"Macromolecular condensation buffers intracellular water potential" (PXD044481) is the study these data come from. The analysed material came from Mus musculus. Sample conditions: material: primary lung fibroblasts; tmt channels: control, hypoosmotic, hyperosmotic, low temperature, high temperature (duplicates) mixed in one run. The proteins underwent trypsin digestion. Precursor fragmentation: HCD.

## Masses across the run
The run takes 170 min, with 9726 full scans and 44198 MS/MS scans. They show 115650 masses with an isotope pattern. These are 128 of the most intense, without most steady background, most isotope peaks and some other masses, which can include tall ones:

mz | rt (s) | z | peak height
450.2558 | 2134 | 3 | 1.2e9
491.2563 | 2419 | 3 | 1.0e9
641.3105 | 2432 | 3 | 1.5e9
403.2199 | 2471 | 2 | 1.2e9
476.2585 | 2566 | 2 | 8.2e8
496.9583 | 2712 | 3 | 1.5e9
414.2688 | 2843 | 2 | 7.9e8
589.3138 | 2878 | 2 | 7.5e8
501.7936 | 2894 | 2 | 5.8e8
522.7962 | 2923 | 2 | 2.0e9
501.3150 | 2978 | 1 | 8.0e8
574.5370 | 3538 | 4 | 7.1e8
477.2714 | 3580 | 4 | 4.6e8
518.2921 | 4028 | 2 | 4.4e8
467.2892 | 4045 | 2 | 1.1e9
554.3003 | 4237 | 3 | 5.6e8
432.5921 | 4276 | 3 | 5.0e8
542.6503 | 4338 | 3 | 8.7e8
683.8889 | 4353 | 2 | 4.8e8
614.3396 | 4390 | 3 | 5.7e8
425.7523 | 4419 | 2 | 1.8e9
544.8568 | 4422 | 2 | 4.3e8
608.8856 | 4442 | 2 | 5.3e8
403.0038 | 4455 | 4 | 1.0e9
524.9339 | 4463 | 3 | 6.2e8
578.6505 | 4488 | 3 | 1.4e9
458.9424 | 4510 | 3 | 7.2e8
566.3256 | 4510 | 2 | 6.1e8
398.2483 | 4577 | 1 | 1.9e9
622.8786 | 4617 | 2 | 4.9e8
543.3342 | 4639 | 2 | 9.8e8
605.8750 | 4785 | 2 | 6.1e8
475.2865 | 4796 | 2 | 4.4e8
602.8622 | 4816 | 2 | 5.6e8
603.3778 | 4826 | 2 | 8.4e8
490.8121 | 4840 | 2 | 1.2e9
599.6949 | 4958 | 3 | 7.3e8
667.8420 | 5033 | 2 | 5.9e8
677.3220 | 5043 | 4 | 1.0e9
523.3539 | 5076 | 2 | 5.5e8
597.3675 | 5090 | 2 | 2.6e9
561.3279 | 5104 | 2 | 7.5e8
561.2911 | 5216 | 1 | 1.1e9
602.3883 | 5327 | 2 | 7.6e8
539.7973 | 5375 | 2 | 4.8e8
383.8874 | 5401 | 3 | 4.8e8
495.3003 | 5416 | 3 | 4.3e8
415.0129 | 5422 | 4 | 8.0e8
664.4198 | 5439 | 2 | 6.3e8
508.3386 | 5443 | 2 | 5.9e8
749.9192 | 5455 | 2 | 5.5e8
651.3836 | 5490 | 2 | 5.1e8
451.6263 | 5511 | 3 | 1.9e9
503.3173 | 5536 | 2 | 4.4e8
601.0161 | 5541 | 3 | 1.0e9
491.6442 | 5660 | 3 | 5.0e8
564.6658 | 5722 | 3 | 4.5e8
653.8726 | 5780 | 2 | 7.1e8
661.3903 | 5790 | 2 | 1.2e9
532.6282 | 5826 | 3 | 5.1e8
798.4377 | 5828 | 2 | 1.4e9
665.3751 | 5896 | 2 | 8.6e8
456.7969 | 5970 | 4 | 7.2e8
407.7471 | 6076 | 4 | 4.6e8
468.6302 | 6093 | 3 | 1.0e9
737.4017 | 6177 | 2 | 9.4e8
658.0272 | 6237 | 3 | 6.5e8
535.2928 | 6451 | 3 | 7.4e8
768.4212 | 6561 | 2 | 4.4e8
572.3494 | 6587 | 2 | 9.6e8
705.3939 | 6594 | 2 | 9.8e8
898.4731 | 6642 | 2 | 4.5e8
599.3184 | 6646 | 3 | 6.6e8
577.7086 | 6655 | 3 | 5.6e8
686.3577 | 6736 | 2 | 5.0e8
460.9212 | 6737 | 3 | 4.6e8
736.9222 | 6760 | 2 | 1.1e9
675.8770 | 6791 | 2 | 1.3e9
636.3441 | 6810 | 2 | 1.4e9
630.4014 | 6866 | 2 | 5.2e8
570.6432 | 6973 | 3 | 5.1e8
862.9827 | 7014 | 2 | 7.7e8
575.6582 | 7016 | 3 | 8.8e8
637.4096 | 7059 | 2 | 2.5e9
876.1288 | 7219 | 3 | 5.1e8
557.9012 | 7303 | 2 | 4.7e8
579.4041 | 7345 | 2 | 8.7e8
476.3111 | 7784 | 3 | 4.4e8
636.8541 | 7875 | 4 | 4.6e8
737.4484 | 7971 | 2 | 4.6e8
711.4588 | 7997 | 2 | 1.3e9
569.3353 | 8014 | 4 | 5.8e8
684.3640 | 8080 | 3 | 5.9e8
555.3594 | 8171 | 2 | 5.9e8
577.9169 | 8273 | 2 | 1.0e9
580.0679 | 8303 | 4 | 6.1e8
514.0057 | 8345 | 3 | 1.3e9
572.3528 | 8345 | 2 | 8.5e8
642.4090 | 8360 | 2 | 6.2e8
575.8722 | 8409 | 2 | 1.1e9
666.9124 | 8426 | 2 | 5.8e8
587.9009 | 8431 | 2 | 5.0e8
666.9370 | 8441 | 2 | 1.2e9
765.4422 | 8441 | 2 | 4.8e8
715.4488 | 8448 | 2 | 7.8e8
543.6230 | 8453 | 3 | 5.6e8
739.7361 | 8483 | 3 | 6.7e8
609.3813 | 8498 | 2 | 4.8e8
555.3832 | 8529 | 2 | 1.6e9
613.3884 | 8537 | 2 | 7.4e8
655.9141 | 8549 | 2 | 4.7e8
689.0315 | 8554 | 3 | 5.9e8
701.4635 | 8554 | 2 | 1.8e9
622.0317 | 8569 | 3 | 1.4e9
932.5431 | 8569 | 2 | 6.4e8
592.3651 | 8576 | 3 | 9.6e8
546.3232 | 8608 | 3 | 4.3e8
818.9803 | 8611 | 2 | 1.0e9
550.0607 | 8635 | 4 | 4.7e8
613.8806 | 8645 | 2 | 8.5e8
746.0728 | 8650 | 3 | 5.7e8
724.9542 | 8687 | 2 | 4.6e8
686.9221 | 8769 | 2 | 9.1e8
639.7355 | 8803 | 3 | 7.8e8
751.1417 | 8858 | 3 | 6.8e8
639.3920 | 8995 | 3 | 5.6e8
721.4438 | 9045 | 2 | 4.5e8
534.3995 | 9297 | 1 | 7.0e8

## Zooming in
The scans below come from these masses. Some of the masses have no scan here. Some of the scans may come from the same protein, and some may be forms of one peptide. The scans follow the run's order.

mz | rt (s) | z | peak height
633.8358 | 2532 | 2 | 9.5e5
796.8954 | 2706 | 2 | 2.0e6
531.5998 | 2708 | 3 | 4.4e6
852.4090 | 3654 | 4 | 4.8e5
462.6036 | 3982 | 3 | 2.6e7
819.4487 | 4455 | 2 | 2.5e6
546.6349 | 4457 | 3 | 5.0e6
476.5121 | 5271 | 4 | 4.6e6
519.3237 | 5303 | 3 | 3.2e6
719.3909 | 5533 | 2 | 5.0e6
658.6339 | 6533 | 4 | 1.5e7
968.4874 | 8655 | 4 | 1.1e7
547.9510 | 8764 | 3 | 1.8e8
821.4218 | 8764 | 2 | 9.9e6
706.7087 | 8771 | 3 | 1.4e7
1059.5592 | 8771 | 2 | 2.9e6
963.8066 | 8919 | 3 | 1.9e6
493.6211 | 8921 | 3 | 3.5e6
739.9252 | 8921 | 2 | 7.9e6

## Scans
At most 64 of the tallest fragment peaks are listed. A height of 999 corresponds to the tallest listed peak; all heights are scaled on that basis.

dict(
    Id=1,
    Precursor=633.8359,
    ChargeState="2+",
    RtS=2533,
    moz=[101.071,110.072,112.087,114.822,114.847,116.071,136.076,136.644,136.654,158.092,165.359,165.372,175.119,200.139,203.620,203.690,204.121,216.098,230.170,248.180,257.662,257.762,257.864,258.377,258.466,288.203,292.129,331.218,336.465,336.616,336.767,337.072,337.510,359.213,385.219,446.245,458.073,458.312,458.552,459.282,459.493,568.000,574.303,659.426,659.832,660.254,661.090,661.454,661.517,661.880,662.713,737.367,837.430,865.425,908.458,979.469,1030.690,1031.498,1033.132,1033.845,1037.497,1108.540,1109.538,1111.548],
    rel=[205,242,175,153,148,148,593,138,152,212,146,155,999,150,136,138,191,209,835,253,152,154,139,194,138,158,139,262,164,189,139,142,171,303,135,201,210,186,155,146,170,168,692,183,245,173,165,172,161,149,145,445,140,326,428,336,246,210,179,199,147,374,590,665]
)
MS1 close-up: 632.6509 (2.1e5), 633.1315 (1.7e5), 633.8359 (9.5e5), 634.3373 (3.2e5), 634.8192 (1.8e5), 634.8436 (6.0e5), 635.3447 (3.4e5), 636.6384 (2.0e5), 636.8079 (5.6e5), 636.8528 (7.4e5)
Fragment matches: {"y1 +R": 175.119, "y2 +L": 288.203, "y7": 908.458, "b1 +[TMT6plex]-E": 359.213, "b2 +S": 446.245, "b3 +Q": 574.303, "b4 +Y": 737.367, "b5 +Q": 865.425, "b6 +N": 979.469, "y1-NH3": 158.092, "y3-NH3": 385.219, "a1": 331.218, "a5": 837.430, "imm(Q)": 101.071, "imm(R-NH3)": 112.087, "imm(Y)": 136.076, "cleaved tag": 230.170}
Peptide call: [TMT6plex]-ESQYQNLR, 0.99

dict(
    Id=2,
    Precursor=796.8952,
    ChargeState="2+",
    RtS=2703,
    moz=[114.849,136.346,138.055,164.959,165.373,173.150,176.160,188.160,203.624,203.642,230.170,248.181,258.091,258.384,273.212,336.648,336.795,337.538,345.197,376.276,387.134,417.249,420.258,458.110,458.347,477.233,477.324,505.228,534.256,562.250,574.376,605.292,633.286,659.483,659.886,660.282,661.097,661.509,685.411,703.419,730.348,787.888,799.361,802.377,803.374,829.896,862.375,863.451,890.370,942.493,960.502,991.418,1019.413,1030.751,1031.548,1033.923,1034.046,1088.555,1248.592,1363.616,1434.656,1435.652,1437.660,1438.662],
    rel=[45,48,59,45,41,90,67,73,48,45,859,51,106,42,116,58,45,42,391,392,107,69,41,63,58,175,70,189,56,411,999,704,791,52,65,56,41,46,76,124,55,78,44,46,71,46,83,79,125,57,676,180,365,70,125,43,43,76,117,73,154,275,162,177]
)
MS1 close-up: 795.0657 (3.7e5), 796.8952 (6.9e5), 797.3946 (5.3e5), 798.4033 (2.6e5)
Fragment matches: {"y1 +K[TMT6plex]": 376.276, "y2 +T": 477.324, "y3 +P": 574.376, "y4 +E": 703.419, "y5 +C[Carbamidomethyl]": 863.451, "y6 +P": 960.502, "y7 +A": 1031.548, "y8 +G": 1088.555, "y9 +C[Carbamidomethyl]": 1248.592, "b1 +[TMT6plex]-D": 345.197, "b2 +C[Carbamidomethyl]": 505.228, "b3 +G": 562.250, "b4 +A": 633.286, "b6 +PC[Carbamidomethyl]": 890.370, "b7 +E": 1019.413, "y4-H2O": 685.411, "y6-H2O": 942.493, "a2": 477.233, "a3": 534.256, "a4": 605.292, "a6": 862.375, "a7": 991.418, "p-H2O^2": 787.888, "internal PC[Carbamidomethyl]": 258.091, "internal PC[Carbamidomethyl]E": 387.134, "cleaved tag": 230.170}
Peptide call: [TMT6plex]-DC[Carbamidomethyl]GAPC[Carbamidomethyl]EPTK[TMT6plex], 0.99

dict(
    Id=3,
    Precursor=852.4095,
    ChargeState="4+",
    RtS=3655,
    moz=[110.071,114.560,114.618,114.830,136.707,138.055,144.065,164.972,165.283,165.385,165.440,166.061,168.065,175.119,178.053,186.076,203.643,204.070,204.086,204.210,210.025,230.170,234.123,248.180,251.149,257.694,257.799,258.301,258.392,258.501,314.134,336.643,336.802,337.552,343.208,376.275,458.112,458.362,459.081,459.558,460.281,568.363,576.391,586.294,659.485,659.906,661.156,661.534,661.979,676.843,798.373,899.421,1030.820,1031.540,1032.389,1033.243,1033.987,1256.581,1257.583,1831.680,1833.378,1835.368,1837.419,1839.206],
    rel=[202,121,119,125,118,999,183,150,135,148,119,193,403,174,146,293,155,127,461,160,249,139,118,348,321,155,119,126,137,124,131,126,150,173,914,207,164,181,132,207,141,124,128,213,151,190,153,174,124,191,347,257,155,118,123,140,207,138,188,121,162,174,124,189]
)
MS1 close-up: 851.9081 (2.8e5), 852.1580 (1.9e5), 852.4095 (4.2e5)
Fragment matches: {"y1 +R": 175.119, "y3 +PA": 343.208, "y5 +QD": 586.294, "y7 +PD": 798.373, "y8 +T": 899.421, "y12": 1256.581, "imm(H)": 110.071, "cleaved tag": 230.170, "y12 isotope": 1257.583}
Peptide call: [TMT6plex]-IHSANSASPEGAPTDAENGISGNVTPDQDPAR via the M+2 peak, 0.50 / [TMT6plex]-IHSANSASPEGAPTDAEN[Deamidated]GISGNVTPDQDPAR via the M+1 peak, 0.05 / something else, 0.45
Either deamidation, or the instrument picked a heavier isotope.

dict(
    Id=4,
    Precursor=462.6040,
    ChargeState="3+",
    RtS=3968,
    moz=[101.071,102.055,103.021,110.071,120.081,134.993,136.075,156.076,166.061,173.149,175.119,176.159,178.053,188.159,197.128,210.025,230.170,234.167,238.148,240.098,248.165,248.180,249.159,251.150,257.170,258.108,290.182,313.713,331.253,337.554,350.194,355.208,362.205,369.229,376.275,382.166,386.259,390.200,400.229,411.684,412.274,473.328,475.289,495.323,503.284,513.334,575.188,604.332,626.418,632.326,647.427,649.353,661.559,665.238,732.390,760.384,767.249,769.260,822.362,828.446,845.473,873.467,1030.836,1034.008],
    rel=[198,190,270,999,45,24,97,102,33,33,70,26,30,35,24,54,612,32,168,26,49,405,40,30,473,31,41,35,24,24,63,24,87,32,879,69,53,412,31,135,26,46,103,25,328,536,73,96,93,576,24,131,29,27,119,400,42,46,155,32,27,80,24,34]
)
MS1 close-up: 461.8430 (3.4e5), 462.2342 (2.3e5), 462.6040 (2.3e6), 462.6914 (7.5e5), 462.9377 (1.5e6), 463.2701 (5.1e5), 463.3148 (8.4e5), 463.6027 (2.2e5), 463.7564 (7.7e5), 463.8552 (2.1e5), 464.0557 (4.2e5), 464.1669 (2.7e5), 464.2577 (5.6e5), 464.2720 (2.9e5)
Fragment matches: {"y1 +K[TMT6plex]": 376.275, "y2 +H": 513.334, "y2^2": 257.170, "y3 +L": 626.418, "y3^2": 313.713, "b1 +[TMT6plex]-C[Carbamidomethyl]": 390.200, "b2 +I": 503.284, "b3 +E": 632.326, "b4 +Q": 760.384, "b5 +L": 873.467, "y2-H2O": 495.323, "y4-NH3^2": 369.229, "a1": 362.205, "a2": 475.289, "a3": 604.332, "a4": 732.390, "a5": 845.473, "internal EQ-H2O": 240.098, "internal LH": 251.150, "internal EQ": 258.108, "imm(Q)": 101.071, "imm(E)": 102.055, "imm(H)": 110.071, "cleaved tag": 230.170}
Peptide call: [TMT6plex]-C[Carbamidomethyl]IEQLHK[TMT6plex], 0.99

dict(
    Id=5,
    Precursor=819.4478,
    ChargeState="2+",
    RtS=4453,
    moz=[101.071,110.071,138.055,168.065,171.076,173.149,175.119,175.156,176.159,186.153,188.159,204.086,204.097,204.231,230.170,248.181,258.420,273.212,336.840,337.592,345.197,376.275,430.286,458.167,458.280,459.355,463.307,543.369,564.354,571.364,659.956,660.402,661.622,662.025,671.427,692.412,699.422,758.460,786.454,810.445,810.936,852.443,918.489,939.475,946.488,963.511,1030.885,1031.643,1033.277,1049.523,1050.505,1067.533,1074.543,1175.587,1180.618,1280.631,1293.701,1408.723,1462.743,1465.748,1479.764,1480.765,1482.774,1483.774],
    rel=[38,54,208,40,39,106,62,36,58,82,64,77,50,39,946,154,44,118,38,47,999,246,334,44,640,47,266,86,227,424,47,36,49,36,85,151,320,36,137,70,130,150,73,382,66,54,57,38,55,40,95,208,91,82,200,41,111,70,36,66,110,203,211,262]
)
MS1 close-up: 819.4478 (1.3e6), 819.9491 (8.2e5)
Fragment matches: {"y1 +K[TMT6plex]": 376.275, "y2 +S": 463.307, "y3 +T": 564.354, "y4 +Q": 692.412, "y5 +C[Carbamidomethyl]": 852.443, "y6 +S": 939.475, "y7 +Q": 1067.533, "y8 +L": 1180.618, "y9 +I": 1293.701, "b1 +[TMT6plex]-D": 345.197, "b2 +I": 458.280, "b3 +L": 571.364, "b4 +Q": 699.422, "b5 +S": 786.454, "b6 +C[Carbamidomethyl]": 946.488, "b7 +Q": 1074.543, "b8 +T": 1175.587, "y7-H2O": 1049.523, "y7-NH3": 1050.505, "a2": 430.286, "a3": 543.369, "a4": 671.427, "a5": 758.460, "a6": 918.489, "p-H2O^2": 810.445, "p-NH3^2": 810.936, "imm(Q)": 101.071, "cleaved tag": 230.170}
Peptide call: [TMT6plex]-DILQSC[Carbamidomethyl]QTSK[TMT6plex], 0.99

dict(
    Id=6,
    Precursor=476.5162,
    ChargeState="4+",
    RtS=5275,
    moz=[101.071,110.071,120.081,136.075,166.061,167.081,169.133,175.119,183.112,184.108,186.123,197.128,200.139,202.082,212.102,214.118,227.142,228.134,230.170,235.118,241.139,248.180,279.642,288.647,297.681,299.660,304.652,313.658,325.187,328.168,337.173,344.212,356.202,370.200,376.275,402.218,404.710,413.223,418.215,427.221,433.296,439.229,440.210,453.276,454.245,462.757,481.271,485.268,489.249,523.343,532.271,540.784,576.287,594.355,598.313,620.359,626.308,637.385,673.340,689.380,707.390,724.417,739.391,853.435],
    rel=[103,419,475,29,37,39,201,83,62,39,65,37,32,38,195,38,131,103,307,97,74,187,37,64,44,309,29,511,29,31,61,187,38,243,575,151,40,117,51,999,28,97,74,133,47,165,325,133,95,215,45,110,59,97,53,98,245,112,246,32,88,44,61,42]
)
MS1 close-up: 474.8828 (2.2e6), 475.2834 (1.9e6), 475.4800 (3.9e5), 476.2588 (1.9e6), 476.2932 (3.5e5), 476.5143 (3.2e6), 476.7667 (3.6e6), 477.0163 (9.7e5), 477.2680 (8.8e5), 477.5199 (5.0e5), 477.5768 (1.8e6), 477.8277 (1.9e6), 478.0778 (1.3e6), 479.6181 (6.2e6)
Fragment matches: {"y1 +K[TMT6plex]": 376.275, "y2 +F": 523.343, "y3 +N": 637.385, "y4 +S": 724.417, "b2 +[TMT6plex]-GD": 402.218, "b3 +S": 489.249, "b4 +H": 626.308, "b4^2": 313.658, "b5 +L": 739.391, "b5^2": 370.200, "b6 +N": 853.435, "b6^2": 427.221, "b8^2 +VQ": 540.784, "y3-NH3": 620.359, "y4-NH3": 707.390, "b4-H2O^2": 304.652, "b6-H2O^2": 418.215, "b8-NH3^2": 532.271, "a4": 598.313, "internal NV-CO": 186.123, "internal LN-CO": 200.139, "internal SN": 202.082, "internal NV": 214.118, "internal LN": 228.134, "imm(Q)": 101.071, "imm(H)": 110.071, "imm(F)": 120.081, "cleaved tag": 230.170}
Peptide call: [TMT6plex]-GDSHLNVQVSNFK[TMT6plex], 0.99

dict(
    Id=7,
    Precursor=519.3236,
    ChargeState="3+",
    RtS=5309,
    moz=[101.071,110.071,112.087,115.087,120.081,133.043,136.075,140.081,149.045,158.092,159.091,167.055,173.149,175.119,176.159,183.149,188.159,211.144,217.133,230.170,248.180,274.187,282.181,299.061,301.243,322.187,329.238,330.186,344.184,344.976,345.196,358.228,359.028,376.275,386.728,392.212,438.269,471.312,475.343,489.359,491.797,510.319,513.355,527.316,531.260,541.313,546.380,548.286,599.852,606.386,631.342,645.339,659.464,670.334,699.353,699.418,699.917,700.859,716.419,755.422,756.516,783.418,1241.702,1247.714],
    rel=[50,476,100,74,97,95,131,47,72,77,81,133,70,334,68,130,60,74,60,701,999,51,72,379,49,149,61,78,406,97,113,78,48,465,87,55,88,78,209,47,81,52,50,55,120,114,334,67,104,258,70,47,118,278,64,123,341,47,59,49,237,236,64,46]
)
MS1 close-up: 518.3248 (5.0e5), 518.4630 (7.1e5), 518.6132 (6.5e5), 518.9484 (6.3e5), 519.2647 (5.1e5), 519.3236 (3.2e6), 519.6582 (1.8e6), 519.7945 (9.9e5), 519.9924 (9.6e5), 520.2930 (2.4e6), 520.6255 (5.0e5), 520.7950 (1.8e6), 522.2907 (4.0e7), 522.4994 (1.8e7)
Fragment matches: {"y1 +K[TMT6plex]": 376.275, "y2 +V": 475.343, "y3 +A": 546.380, "y4 +L": 659.464, "y5 +P": 756.516, "y7^2 +RL": 513.355, "y9^2 +GE": 606.386, "b1 +[TMT6plex]-D": 345.196, "b3 +GE": 531.260, "b4^2 +R": 344.184, "b8^2": 541.313, "b4-NH3": 670.334, "b5-NH3": 783.418, "b5-NH3^2": 392.212, "internal PLA": 282.181, "imm(R-NH3)": 112.087, "cleaved tag": 230.170}
Peptide call: [TMT6plex]-DGERLPLAVK[TMT6plex], 0.99

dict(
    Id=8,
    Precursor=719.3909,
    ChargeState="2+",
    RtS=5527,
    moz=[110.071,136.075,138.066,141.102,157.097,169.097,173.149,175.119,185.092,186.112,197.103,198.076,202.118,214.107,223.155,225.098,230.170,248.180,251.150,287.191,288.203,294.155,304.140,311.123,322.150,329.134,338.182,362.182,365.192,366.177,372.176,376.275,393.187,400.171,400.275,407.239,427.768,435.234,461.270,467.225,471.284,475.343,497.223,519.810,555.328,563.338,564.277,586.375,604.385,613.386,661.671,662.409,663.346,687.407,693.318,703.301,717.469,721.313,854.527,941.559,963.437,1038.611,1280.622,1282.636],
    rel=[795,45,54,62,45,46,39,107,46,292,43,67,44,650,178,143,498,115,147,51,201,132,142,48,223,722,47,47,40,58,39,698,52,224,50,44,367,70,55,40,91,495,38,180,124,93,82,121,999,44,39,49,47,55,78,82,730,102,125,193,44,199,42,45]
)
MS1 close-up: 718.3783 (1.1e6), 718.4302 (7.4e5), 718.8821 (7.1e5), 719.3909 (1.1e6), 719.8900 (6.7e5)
Fragment matches: nothing assigned
Peptide call: no confident match

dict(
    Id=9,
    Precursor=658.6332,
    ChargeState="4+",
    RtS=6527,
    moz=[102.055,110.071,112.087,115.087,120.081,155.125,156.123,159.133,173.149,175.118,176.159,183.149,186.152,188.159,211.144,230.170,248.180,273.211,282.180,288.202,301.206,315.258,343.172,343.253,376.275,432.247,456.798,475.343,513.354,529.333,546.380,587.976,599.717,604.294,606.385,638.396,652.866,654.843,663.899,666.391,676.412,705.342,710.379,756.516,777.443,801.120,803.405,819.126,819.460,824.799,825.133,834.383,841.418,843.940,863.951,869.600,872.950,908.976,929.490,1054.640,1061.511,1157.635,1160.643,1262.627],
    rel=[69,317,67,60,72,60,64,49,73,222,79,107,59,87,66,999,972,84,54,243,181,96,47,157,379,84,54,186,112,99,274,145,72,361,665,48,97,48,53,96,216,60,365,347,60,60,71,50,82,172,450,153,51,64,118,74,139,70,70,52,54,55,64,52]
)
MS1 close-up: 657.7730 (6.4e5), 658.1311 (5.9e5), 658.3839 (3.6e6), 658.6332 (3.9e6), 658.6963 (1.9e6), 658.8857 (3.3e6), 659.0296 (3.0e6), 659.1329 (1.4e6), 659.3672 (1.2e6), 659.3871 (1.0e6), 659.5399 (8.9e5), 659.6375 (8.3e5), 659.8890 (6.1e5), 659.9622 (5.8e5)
Fragment matches: {"y1 +K[TMT6plex]": 376.275, "y2 +V": 475.343, "y3 +A": 546.380, "y5 +PL": 756.516, "y6 +L": 869.600, "y7^2 +R": 513.354, "y9^2 +GE": 606.385, "y10^2 +D": 663.899, "y12^3 +IK[TMT6plex]": 599.717, "y14^3 +TE": 676.412, "y17^3 +MGD": 777.443, "b1 +[TMT6plex]-A": 301.206, "b2 +M": 432.247, "b4 +GD": 604.294, "b5 +T": 705.342, "b6 +E": 834.383, "b8^2 +IK[TMT6plex]": 652.866, "b9^2 +D": 710.379, "b11^2 +GE": 803.405, "b12^3 +R": 587.976, "b12-NH3^2": 872.950, "b13-NH3^2": 929.490, "a1": 273.211, "internal LP-CO": 183.149, "internal LP": 211.144, "internal PLA": 282.180, "internal GER": 343.172, "imm(E)": 102.055, "imm(R-NH3)": 112.087, "cleaved tag": 230.170}
Peptide call: [TMT6plex]-AMGDTEIK[TMT6plex]DGERLPLAVK[TMT6plex] via the M+1 peak, 0.99

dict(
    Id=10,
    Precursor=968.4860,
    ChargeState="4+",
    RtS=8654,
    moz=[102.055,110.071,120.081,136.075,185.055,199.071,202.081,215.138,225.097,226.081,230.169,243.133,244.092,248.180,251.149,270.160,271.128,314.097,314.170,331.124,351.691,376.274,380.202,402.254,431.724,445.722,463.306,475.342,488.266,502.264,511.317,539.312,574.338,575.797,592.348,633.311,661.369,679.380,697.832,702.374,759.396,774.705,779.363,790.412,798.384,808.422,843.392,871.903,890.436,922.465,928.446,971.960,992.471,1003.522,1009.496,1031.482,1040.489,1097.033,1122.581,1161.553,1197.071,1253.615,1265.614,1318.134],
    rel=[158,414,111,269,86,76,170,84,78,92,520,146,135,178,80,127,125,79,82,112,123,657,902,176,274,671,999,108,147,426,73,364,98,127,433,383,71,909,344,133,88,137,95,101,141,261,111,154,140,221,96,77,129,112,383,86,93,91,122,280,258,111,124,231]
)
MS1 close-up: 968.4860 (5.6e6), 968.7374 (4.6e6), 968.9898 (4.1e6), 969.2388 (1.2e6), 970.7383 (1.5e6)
Fragment matches: {"y1 +K[TMT6plex]": 376.274, "y2 +S": 463.306, "y3 +E": 592.348, "y4 +S": 679.380, "y5 +E": 808.422, "y6 +N": 922.465, "y7 +S": 1009.496, "y8 +L": 1122.581, "b2 +[TMT6plex]-TA": 402.254, "b3 +H": 539.312, "b3^2": 270.160, "b4 +Y": 702.374, "b4^2": 351.691, "b5 +G": 759.396, "b5^2": 380.202, "b6 +M": 890.436, "b6^2": 445.722, "b7 +L": 1003.522, "b7^2": 502.264, "b8^2 +F": 575.797, "b9 +D": 1265.614, "b9^2": 633.311, "b10^2 +E": 697.832, "b11^2 +Y": 779.363, "b12^2 +Q": 843.392, "b13^2 +G": 871.903, "b14^2 +L": 928.446, "b15^2 +S": 971.960, "b16^2 +H": 1040.489, "b17^2 +L": 1097.033, "b18^2 +E": 1161.553, "b18^3": 774.705, "b19^2 +A": 1197.071, "b19^3": 798.384, "b20^2 +L": 1253.615, "b21^2 +E": 1318.134, "y3-H2O": 574.338, "y4-H2O": 661.369, "y5-H2O": 790.412, "y7-NH3": 992.471, "b16-H2O^2": 1031.482, "a3": 511.317, "internal SN": 202.081, "internal LE-CO": 215.138, "internal SH": 225.097, "internal NE-H2O": 226.081, "internal LE": 243.133, "internal NE": 244.092, "internal HL": 251.149, "internal LEA": 314.170, "internal SNE": 331.124, "imm(E)": 102.055, "imm(H)": 110.071, "imm(F)": 120.081, "imm(Y)": 136.075, "cleaved tag": 230.169}
Peptide call: [TMT6plex]-TAHYGMLFDEYQGLSHLEALEILSNESESK[TMT6plex] via the M+1 peak, 0.99

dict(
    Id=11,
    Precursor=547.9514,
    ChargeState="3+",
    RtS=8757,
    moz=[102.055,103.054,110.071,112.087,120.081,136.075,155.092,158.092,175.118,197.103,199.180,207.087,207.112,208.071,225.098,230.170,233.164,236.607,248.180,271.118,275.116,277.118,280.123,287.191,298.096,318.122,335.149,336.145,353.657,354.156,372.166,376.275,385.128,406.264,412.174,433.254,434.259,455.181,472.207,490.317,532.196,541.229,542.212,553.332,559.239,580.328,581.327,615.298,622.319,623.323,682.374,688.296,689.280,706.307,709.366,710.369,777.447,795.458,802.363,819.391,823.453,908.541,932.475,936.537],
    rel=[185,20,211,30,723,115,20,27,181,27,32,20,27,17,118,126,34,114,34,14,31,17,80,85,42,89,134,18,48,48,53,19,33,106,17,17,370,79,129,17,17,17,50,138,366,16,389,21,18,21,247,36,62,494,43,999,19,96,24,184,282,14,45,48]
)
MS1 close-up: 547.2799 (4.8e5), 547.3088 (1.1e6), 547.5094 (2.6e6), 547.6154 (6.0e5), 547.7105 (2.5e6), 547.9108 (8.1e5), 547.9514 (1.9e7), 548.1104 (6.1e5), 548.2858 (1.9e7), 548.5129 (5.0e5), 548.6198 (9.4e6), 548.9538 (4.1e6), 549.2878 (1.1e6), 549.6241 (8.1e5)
Fragment matches: {"y1 +R": 175.118, "y2 +C[Carbamidomethyl]": 335.149, "y3 +H": 472.207, "y3^2": 236.607, "y4 +S": 559.239, "y4^2": 280.123, "y5 +F": 706.307, "y5^2": 353.657, "y6 +L": 819.391, "y7 +L": 932.475, "b1 +[TMT6plex]-G": 287.191, "b2 +F": 434.259, "b3 +F": 581.327, "b4 +E": 710.369, "b5 +L": 823.453, "b6 +L": 936.537, "y1-NH3": 158.092, "y2-NH3": 318.122, "y3-NH3": 455.181, "y4-H2O": 541.229, "y4-NH3": 542.212, "y4-H2O^2": 271.118, "y5-H2O": 688.296, "y5-NH3": 689.280, "y6-NH3": 802.363, "a2": 406.264, "a3": 553.332, "a4": 682.374, "a5": 795.458, "a6": 908.541, "internal SH-CO": 197.103, "internal SH-H2O": 207.087, "internal SH": 225.098, "internal FE": 277.118, "internal HC[Carbamidomethyl]": 298.096, "internal FSH-H2O": 354.156, "internal FSH": 372.166, "internal SHC[Carbamidomethyl]": 385.128, "internal FSHC[Carbamidomethyl]": 532.196, "imm(E)": 102.055, "imm(H)": 110.071, "imm(R-NH3)": 112.087, "imm(F)": 120.081, "cleaved tag": 230.170}
Peptide call: [TMT6plex]-GFFELLFSHC[Carbamidomethyl]R, 0.99

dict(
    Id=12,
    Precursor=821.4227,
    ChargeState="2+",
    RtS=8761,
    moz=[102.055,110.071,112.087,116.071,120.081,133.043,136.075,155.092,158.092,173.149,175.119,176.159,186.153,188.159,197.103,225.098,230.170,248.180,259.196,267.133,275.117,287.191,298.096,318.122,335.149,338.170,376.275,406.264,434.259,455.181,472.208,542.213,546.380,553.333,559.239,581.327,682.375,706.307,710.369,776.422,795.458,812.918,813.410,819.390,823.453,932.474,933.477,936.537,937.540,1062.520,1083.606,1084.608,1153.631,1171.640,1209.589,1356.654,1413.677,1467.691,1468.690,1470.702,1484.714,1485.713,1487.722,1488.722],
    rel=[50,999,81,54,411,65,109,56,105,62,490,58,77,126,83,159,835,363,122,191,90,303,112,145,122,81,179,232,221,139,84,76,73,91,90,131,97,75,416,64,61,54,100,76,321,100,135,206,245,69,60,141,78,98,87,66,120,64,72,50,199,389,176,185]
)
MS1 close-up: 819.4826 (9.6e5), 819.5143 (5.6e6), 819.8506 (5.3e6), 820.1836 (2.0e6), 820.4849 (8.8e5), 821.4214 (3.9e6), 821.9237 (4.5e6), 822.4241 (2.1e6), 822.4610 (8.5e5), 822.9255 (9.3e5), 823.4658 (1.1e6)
The same neutral mass as scan 11, at another charge and at about the same time. Recurring here: scan 11's b6, y1, y2, y3, y4, y5, y6 and y7.
Fragment matches: {"y1 +R": 175.119, "y2 +C[Carbamidomethyl]": 335.149, "y3 +H": 472.208, "y4 +S": 559.239, "y5 +F": 706.307, "y6 +L": 819.390, "y7 +L": 932.474, "b1 +[TMT6plex]-G": 287.191, "b2 +F": 434.259, "b3 +F": 581.327, "b4 +E": 710.369, "b5 +L": 823.453, "b6 +L": 936.537, "b7 +F": 1083.606, "y1-NH3": 158.092, "y2-NH3": 318.122, "y3-NH3": 455.181, "y4-NH3": 542.213, "a1": 259.196, "a2": 406.264, "a3": 553.333, "a4": 682.375, "a5": 795.458, "internal SH-CO": 197.103, "internal SH": 225.098, "internal HC[Carbamidomethyl]": 298.096, "imm(E)": 102.055, "imm(H)": 110.071, "imm(R-NH3)": 112.087, "imm(F)": 120.081, "imm(C(cam))": 133.043, "cleaved tag": 230.170, "b6 isotope": 937.540}
Peptide call: [TMT6plex]-GFFELLFSHC[Carbamidomethyl]R, 0.99

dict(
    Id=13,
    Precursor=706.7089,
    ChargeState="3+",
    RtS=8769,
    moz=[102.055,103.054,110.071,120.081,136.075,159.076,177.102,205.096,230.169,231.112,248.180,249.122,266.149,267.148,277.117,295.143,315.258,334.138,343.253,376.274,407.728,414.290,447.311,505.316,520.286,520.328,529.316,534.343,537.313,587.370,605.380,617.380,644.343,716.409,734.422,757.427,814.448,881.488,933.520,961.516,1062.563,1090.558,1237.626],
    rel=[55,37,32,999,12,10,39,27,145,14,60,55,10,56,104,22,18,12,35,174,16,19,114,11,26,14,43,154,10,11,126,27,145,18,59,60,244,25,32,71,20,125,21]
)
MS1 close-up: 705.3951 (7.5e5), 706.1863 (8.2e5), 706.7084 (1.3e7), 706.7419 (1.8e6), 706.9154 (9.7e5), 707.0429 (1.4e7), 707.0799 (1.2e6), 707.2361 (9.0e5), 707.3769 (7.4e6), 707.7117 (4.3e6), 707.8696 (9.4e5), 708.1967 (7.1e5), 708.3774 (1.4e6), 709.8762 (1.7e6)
Fragment matches: {"y1 +K[TMT6plex]": 376.274, "y2 +A": 447.311, "y3 +S": 534.343, "y4 +A": 605.380, "y5 +E": 734.422, "y6 +F": 881.488, "b1 +[TMT6plex]-L": 343.253, "b2 +A": 414.290, "b3 +D": 529.316, "b4 +D": 644.343, "b5 +L": 757.427, "b6 +G": 814.448, "b7 +F": 961.516, "b8 +E": 1090.558, "b9 +F": 1237.626, "y4-H2O": 587.370, "y5-H2O": 716.409, "a1": 315.258, "a7": 933.520, "a8": 1062.563, "internal AS": 159.076, "internal GF-CO": 177.102, "internal GF": 205.096, "internal FE-CO": 249.122, "internal FF-CO": 267.148, "internal FE": 277.117, "internal FF": 295.143, "internal GFE": 334.138, "imm(E)": 102.055, "imm(F)": 120.081, "cleaved tag": 230.169}
Peptide call: [TMT6plex]-LADDLGFEFFEASAK[TMT6plex], 0.99

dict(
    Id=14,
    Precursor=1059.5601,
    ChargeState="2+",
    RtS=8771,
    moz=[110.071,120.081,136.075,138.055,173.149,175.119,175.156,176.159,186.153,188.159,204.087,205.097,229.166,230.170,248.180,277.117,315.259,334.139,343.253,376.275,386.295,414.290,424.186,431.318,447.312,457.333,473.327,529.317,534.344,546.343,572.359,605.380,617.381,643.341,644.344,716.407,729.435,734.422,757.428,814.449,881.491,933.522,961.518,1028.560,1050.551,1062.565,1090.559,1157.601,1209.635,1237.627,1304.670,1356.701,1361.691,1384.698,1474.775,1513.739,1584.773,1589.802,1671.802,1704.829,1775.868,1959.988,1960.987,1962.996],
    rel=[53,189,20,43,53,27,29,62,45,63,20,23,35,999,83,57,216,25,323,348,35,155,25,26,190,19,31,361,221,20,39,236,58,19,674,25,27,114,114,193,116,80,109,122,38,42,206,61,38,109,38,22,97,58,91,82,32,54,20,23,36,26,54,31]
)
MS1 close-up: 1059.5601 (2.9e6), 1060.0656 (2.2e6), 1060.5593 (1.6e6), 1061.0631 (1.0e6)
The same neutral mass as scan 13, at another charge and at about the same time. The peaks in common include scan 13's b8, b9, y1, y2, y3, y4, y5 and y6.
Fragment matches: {"y1 +K[TMT6plex]": 376.275, "y2 +A": 447.312, "y3 +S": 534.344, "y4 +A": 605.380, "y5 +E": 734.422, "y6 +F": 881.491, "y7 +F": 1028.560, "y8 +E": 1157.601, "y9 +F": 1304.670, "y10 +G": 1361.691, "y11 +L": 1474.775, "y12 +D": 1589.802, "y13 +D": 1704.829, "y14 +A": 1775.868, "b1 +[TMT6plex]-L": 343.253, "b2 +A": 414.290, "b3 +D": 529.317, "b4 +D": 644.344, "b5 +L": 757.428, "b6 +G": 814.449, "b7 +F": 961.518, "b8 +E": 1090.559, "b9 +F": 1237.627, "b10 +F": 1384.698, "b11 +E": 1513.739, "b12 +A": 1584.773, "b13 +S": 1671.802, "y5-H2O": 716.407, "a1": 315.259, "a2": 386.295, "a5": 729.435, "a7": 933.522, "a8": 1062.565, "a9": 1209.635, "a10": 1356.701, "p-H2O^2": 1050.551, "internal GF": 205.097, "internal FE": 277.117, "internal GFE": 334.139, "internal FEF": 424.186, "imm(F)": 120.081, "cleaved tag": 230.170}
Peptide call: [TMT6plex]-LADDLGFEFFEASAK[TMT6plex], 0.99

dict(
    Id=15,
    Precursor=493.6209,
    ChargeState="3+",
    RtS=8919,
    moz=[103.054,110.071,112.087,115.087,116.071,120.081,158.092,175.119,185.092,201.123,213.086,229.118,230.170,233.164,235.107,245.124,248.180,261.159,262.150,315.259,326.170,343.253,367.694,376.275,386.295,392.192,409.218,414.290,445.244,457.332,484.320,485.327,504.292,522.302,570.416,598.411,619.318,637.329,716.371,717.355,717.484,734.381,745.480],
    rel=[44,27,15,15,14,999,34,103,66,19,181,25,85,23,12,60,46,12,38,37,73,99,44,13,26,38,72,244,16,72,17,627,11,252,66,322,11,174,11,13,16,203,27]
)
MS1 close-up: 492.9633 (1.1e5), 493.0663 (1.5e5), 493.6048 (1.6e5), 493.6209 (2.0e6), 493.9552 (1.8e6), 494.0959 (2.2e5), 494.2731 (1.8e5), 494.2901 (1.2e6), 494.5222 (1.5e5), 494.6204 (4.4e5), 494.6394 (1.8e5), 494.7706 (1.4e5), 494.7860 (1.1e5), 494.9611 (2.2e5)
Fragment matches: {"y1 +R": 175.119, "y2 +S": 262.150, "y3 +F": 409.218, "y4 +L": 522.302, "y5 +D": 637.329, "y6 +P": 734.381, "y6^2": 367.694, "b1 +[TMT6plex]-L": 343.253, "b2 +A": 414.290, "b3 +A": 485.327, "b4 +L": 598.411, "b5 +F": 745.480, "y1-NH3": 158.092, "y2-NH3": 245.124, "y3-NH3": 392.192, "y4-H2O": 504.292, "y5-H2O": 619.318, "y6-H2O": 716.371, "y6-NH3": 717.355, "a1": 315.259, "a2": 386.295, "a3": 457.332, "a4": 570.416, "a5": 717.484, "internal PD-CO": 185.092, "internal DL-CO": 201.123, "internal PD": 213.086, "internal DL": 229.118, "internal LF-CO": 233.164, "internal FS": 235.107, "internal LF": 261.159, "internal PDL": 326.170, "imm(R-NH3)": 112.087, "imm(F)": 120.081, "cleaved tag": 230.170}
Peptide call: [TMT6plex]-LAALFPDLFSR, 0.99

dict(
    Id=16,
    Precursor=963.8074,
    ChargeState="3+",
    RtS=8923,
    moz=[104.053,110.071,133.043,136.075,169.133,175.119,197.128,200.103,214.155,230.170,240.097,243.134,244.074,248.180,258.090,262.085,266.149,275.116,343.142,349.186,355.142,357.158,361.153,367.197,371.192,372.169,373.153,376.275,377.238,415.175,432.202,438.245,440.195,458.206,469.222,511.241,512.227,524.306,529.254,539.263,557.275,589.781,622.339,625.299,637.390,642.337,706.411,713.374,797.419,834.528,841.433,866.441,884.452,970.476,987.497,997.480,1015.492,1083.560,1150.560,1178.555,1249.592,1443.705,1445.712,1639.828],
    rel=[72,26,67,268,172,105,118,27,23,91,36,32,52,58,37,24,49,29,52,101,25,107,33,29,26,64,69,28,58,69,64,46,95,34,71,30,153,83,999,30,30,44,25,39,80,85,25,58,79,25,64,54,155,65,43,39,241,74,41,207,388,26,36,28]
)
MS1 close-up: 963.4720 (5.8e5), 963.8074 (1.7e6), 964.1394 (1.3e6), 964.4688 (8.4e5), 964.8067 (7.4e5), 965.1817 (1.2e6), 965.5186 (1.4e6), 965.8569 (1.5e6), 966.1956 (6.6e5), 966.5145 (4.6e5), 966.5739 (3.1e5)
Fragment matches: {"y1 +R": 175.119, "y3 +PC[Carbamidomethyl]": 432.202, "y4 +P": 529.254, "y5 +L": 642.337, "y6 +A": 713.374, "y7 +Q": 841.433, "y8 +E": 970.476, "y9 +L": 1083.560, "y12 +C[Carbamidomethyl]TV": 1443.705, "y14 +PV": 1639.828, "b1 +[TMT6plex]-F": 377.238, "b2 +F": 524.306, "b3 +L": 637.390, "b4 +C[Carbamidomethyl]": 797.419, "b5 +S": 884.452, "b6 +M": 1015.492, "b7 +Y": 1178.555, "b8 +A": 1249.592, "b10 +PV": 1445.712, "y3-NH3": 415.175, "y4-H2O": 511.241, "y4-NH3": 512.227, "b5-H2O": 866.441, "b6-H2O": 997.480, "a6": 987.497, "a7": 1150.560, "internal PV-CO": 169.133, "internal PV": 197.128, "internal QA": 200.103, "internal LE": 243.134, "internal C[Carbamidomethyl]T-H2O": 244.074, "internal PC[Carbamidomethyl]": 258.090, "internal C[Carbamidomethyl]T": 262.085, "internal LC[Carbamidomethyl]S-H2O": 343.142, "internal PPC[Carbamidomethyl]": 355.142, "internal PVC[Carbamidomethyl]": 357.158, "internal LC[Carbamidomethyl]S": 361.153, "internal LEQ": 371.192, "internal PVC[Carbamidomethyl]T": 458.206, "internal PVC[Carbamidomethyl]TV": 557.275, "imm(M)": 104.053, "imm(C(cam))": 133.043, "imm(Y)": 136.075, "cleaved tag": 230.170}
Peptide call: [TMT6plex]-FFLC[Carbamidomethyl]SMYAPVC[Carbamidomethyl]TVLEQALPPC[Carbamidomethyl]R via the M+1 peak, 0.50 / [TMT6plex]-FFLC[Carbamidomethyl]SMYAPVC[Carbamidomethyl]TVLEQAIPPC[Carbamidomethyl]R via the M+1 peak, 0.50
These differ only by I and L, which have the same mass.

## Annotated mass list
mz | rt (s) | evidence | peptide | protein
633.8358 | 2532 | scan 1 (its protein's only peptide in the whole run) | [TMT6plex]-ESQYQNLR | Iqsec2 (rests on one peptide)
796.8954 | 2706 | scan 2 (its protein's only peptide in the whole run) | [TMT6plex]-DC[Carbamidomethyl]GAPC[Carbamidomethyl]EPTK[TMT6plex] | Fzd1 (rests on one peptide)
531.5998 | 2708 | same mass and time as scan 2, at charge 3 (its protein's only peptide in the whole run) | [TMT6plex]-DC[Carbamidomethyl]GAPC[Carbamidomethyl]EPTK[TMT6plex] | Fzd1 (rests on one peptide)
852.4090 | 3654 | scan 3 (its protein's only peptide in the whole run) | [TMT6plex]-IHSANSASPEGAPTDAENGISGNVTPDQDPAR via the M+2 peak (uncertain) | Fam114a1, if the peptide is right (rests on one peptide)
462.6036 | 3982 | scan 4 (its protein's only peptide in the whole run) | [TMT6plex]-C[Carbamidomethyl]IEQLHK[TMT6plex] | Fam114a1 (rests on one peptide)
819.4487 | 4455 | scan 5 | [TMT6plex]-DILQSC[Carbamidomethyl]QTSK[TMT6plex] | Minpp1
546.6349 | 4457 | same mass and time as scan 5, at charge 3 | [TMT6plex]-DILQSC[Carbamidomethyl]QTSK[TMT6plex] | Minpp1
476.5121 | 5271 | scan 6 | [TMT6plex]-GDSHLNVQVSNFK[TMT6plex] | Mtdh
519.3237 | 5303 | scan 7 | [TMT6plex]-DGERLPLAVK[TMT6plex] | Copb2
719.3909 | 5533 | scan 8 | no label | -
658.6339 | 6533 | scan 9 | [TMT6plex]-AMGDTEIK[TMT6plex]DGERLPLAVK[TMT6plex] via the M+1 peak | Copb2
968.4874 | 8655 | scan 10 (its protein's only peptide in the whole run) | [TMT6plex]-TAHYGMLFDEYQGLSHLEALEILSNESESK[TMT6plex] via the M+1 peak | Fam114a1 (rests on one peptide)
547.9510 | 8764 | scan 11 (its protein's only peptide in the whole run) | [TMT6plex]-GFFELLFSHC[Carbamidomethyl]R | Ugt1a7 (rests on one peptide)
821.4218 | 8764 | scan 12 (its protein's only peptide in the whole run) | [TMT6plex]-GFFELLFSHC[Carbamidomethyl]R | Ugt1a7 (rests on one peptide)
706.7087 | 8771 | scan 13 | [TMT6plex]-LADDLGFEFFEASAK[TMT6plex] | Rab3d
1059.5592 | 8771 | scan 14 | [TMT6plex]-LADDLGFEFFEASAK[TMT6plex] | Rab3d
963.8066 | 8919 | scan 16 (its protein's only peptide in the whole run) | [TMT6plex]-FFLC[Carbamidomethyl]SMYAPVC[Carbamidomethyl]TVLEQALPPC[Carbamidomethyl]R via the M+1 peak (I or L uncertain) | Fzd1 (or a close relative) (rests on one peptide)
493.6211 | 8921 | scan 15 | [TMT6plex]-LAALFPDLFSR | Minpp1
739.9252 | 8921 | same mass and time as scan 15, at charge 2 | [TMT6plex]-LAALFPDLFSR | Minpp1

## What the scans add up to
- Scans 2 and 16: 2 peptides of Frizzled-1 (Fzd1, O70421). These scans cover residues 162-183 and 290-299 of its 642 residues. 1 of the peptides could also come from a close relative.
- Scans 4 and 10: 2 peptides of Protein Noxp20 (Fam114a1, Q9D281). These scans cover residues 287-316 and 459-465 of its 569 residues. Scan 3 may belong here too.
- Scans 5 and 15: 2 peptides of Multiple inositol polyphosphate phosphatase 1 (Minpp1, Q9Z2L6). These scans cover residues 155-165 and 458-467 of its 481 residues.
- Scans 7 and 9: 2 peptides of Coatomer subunit beta' (Copb2, O55029). These scans cover residues 329-346 of its 905 residues.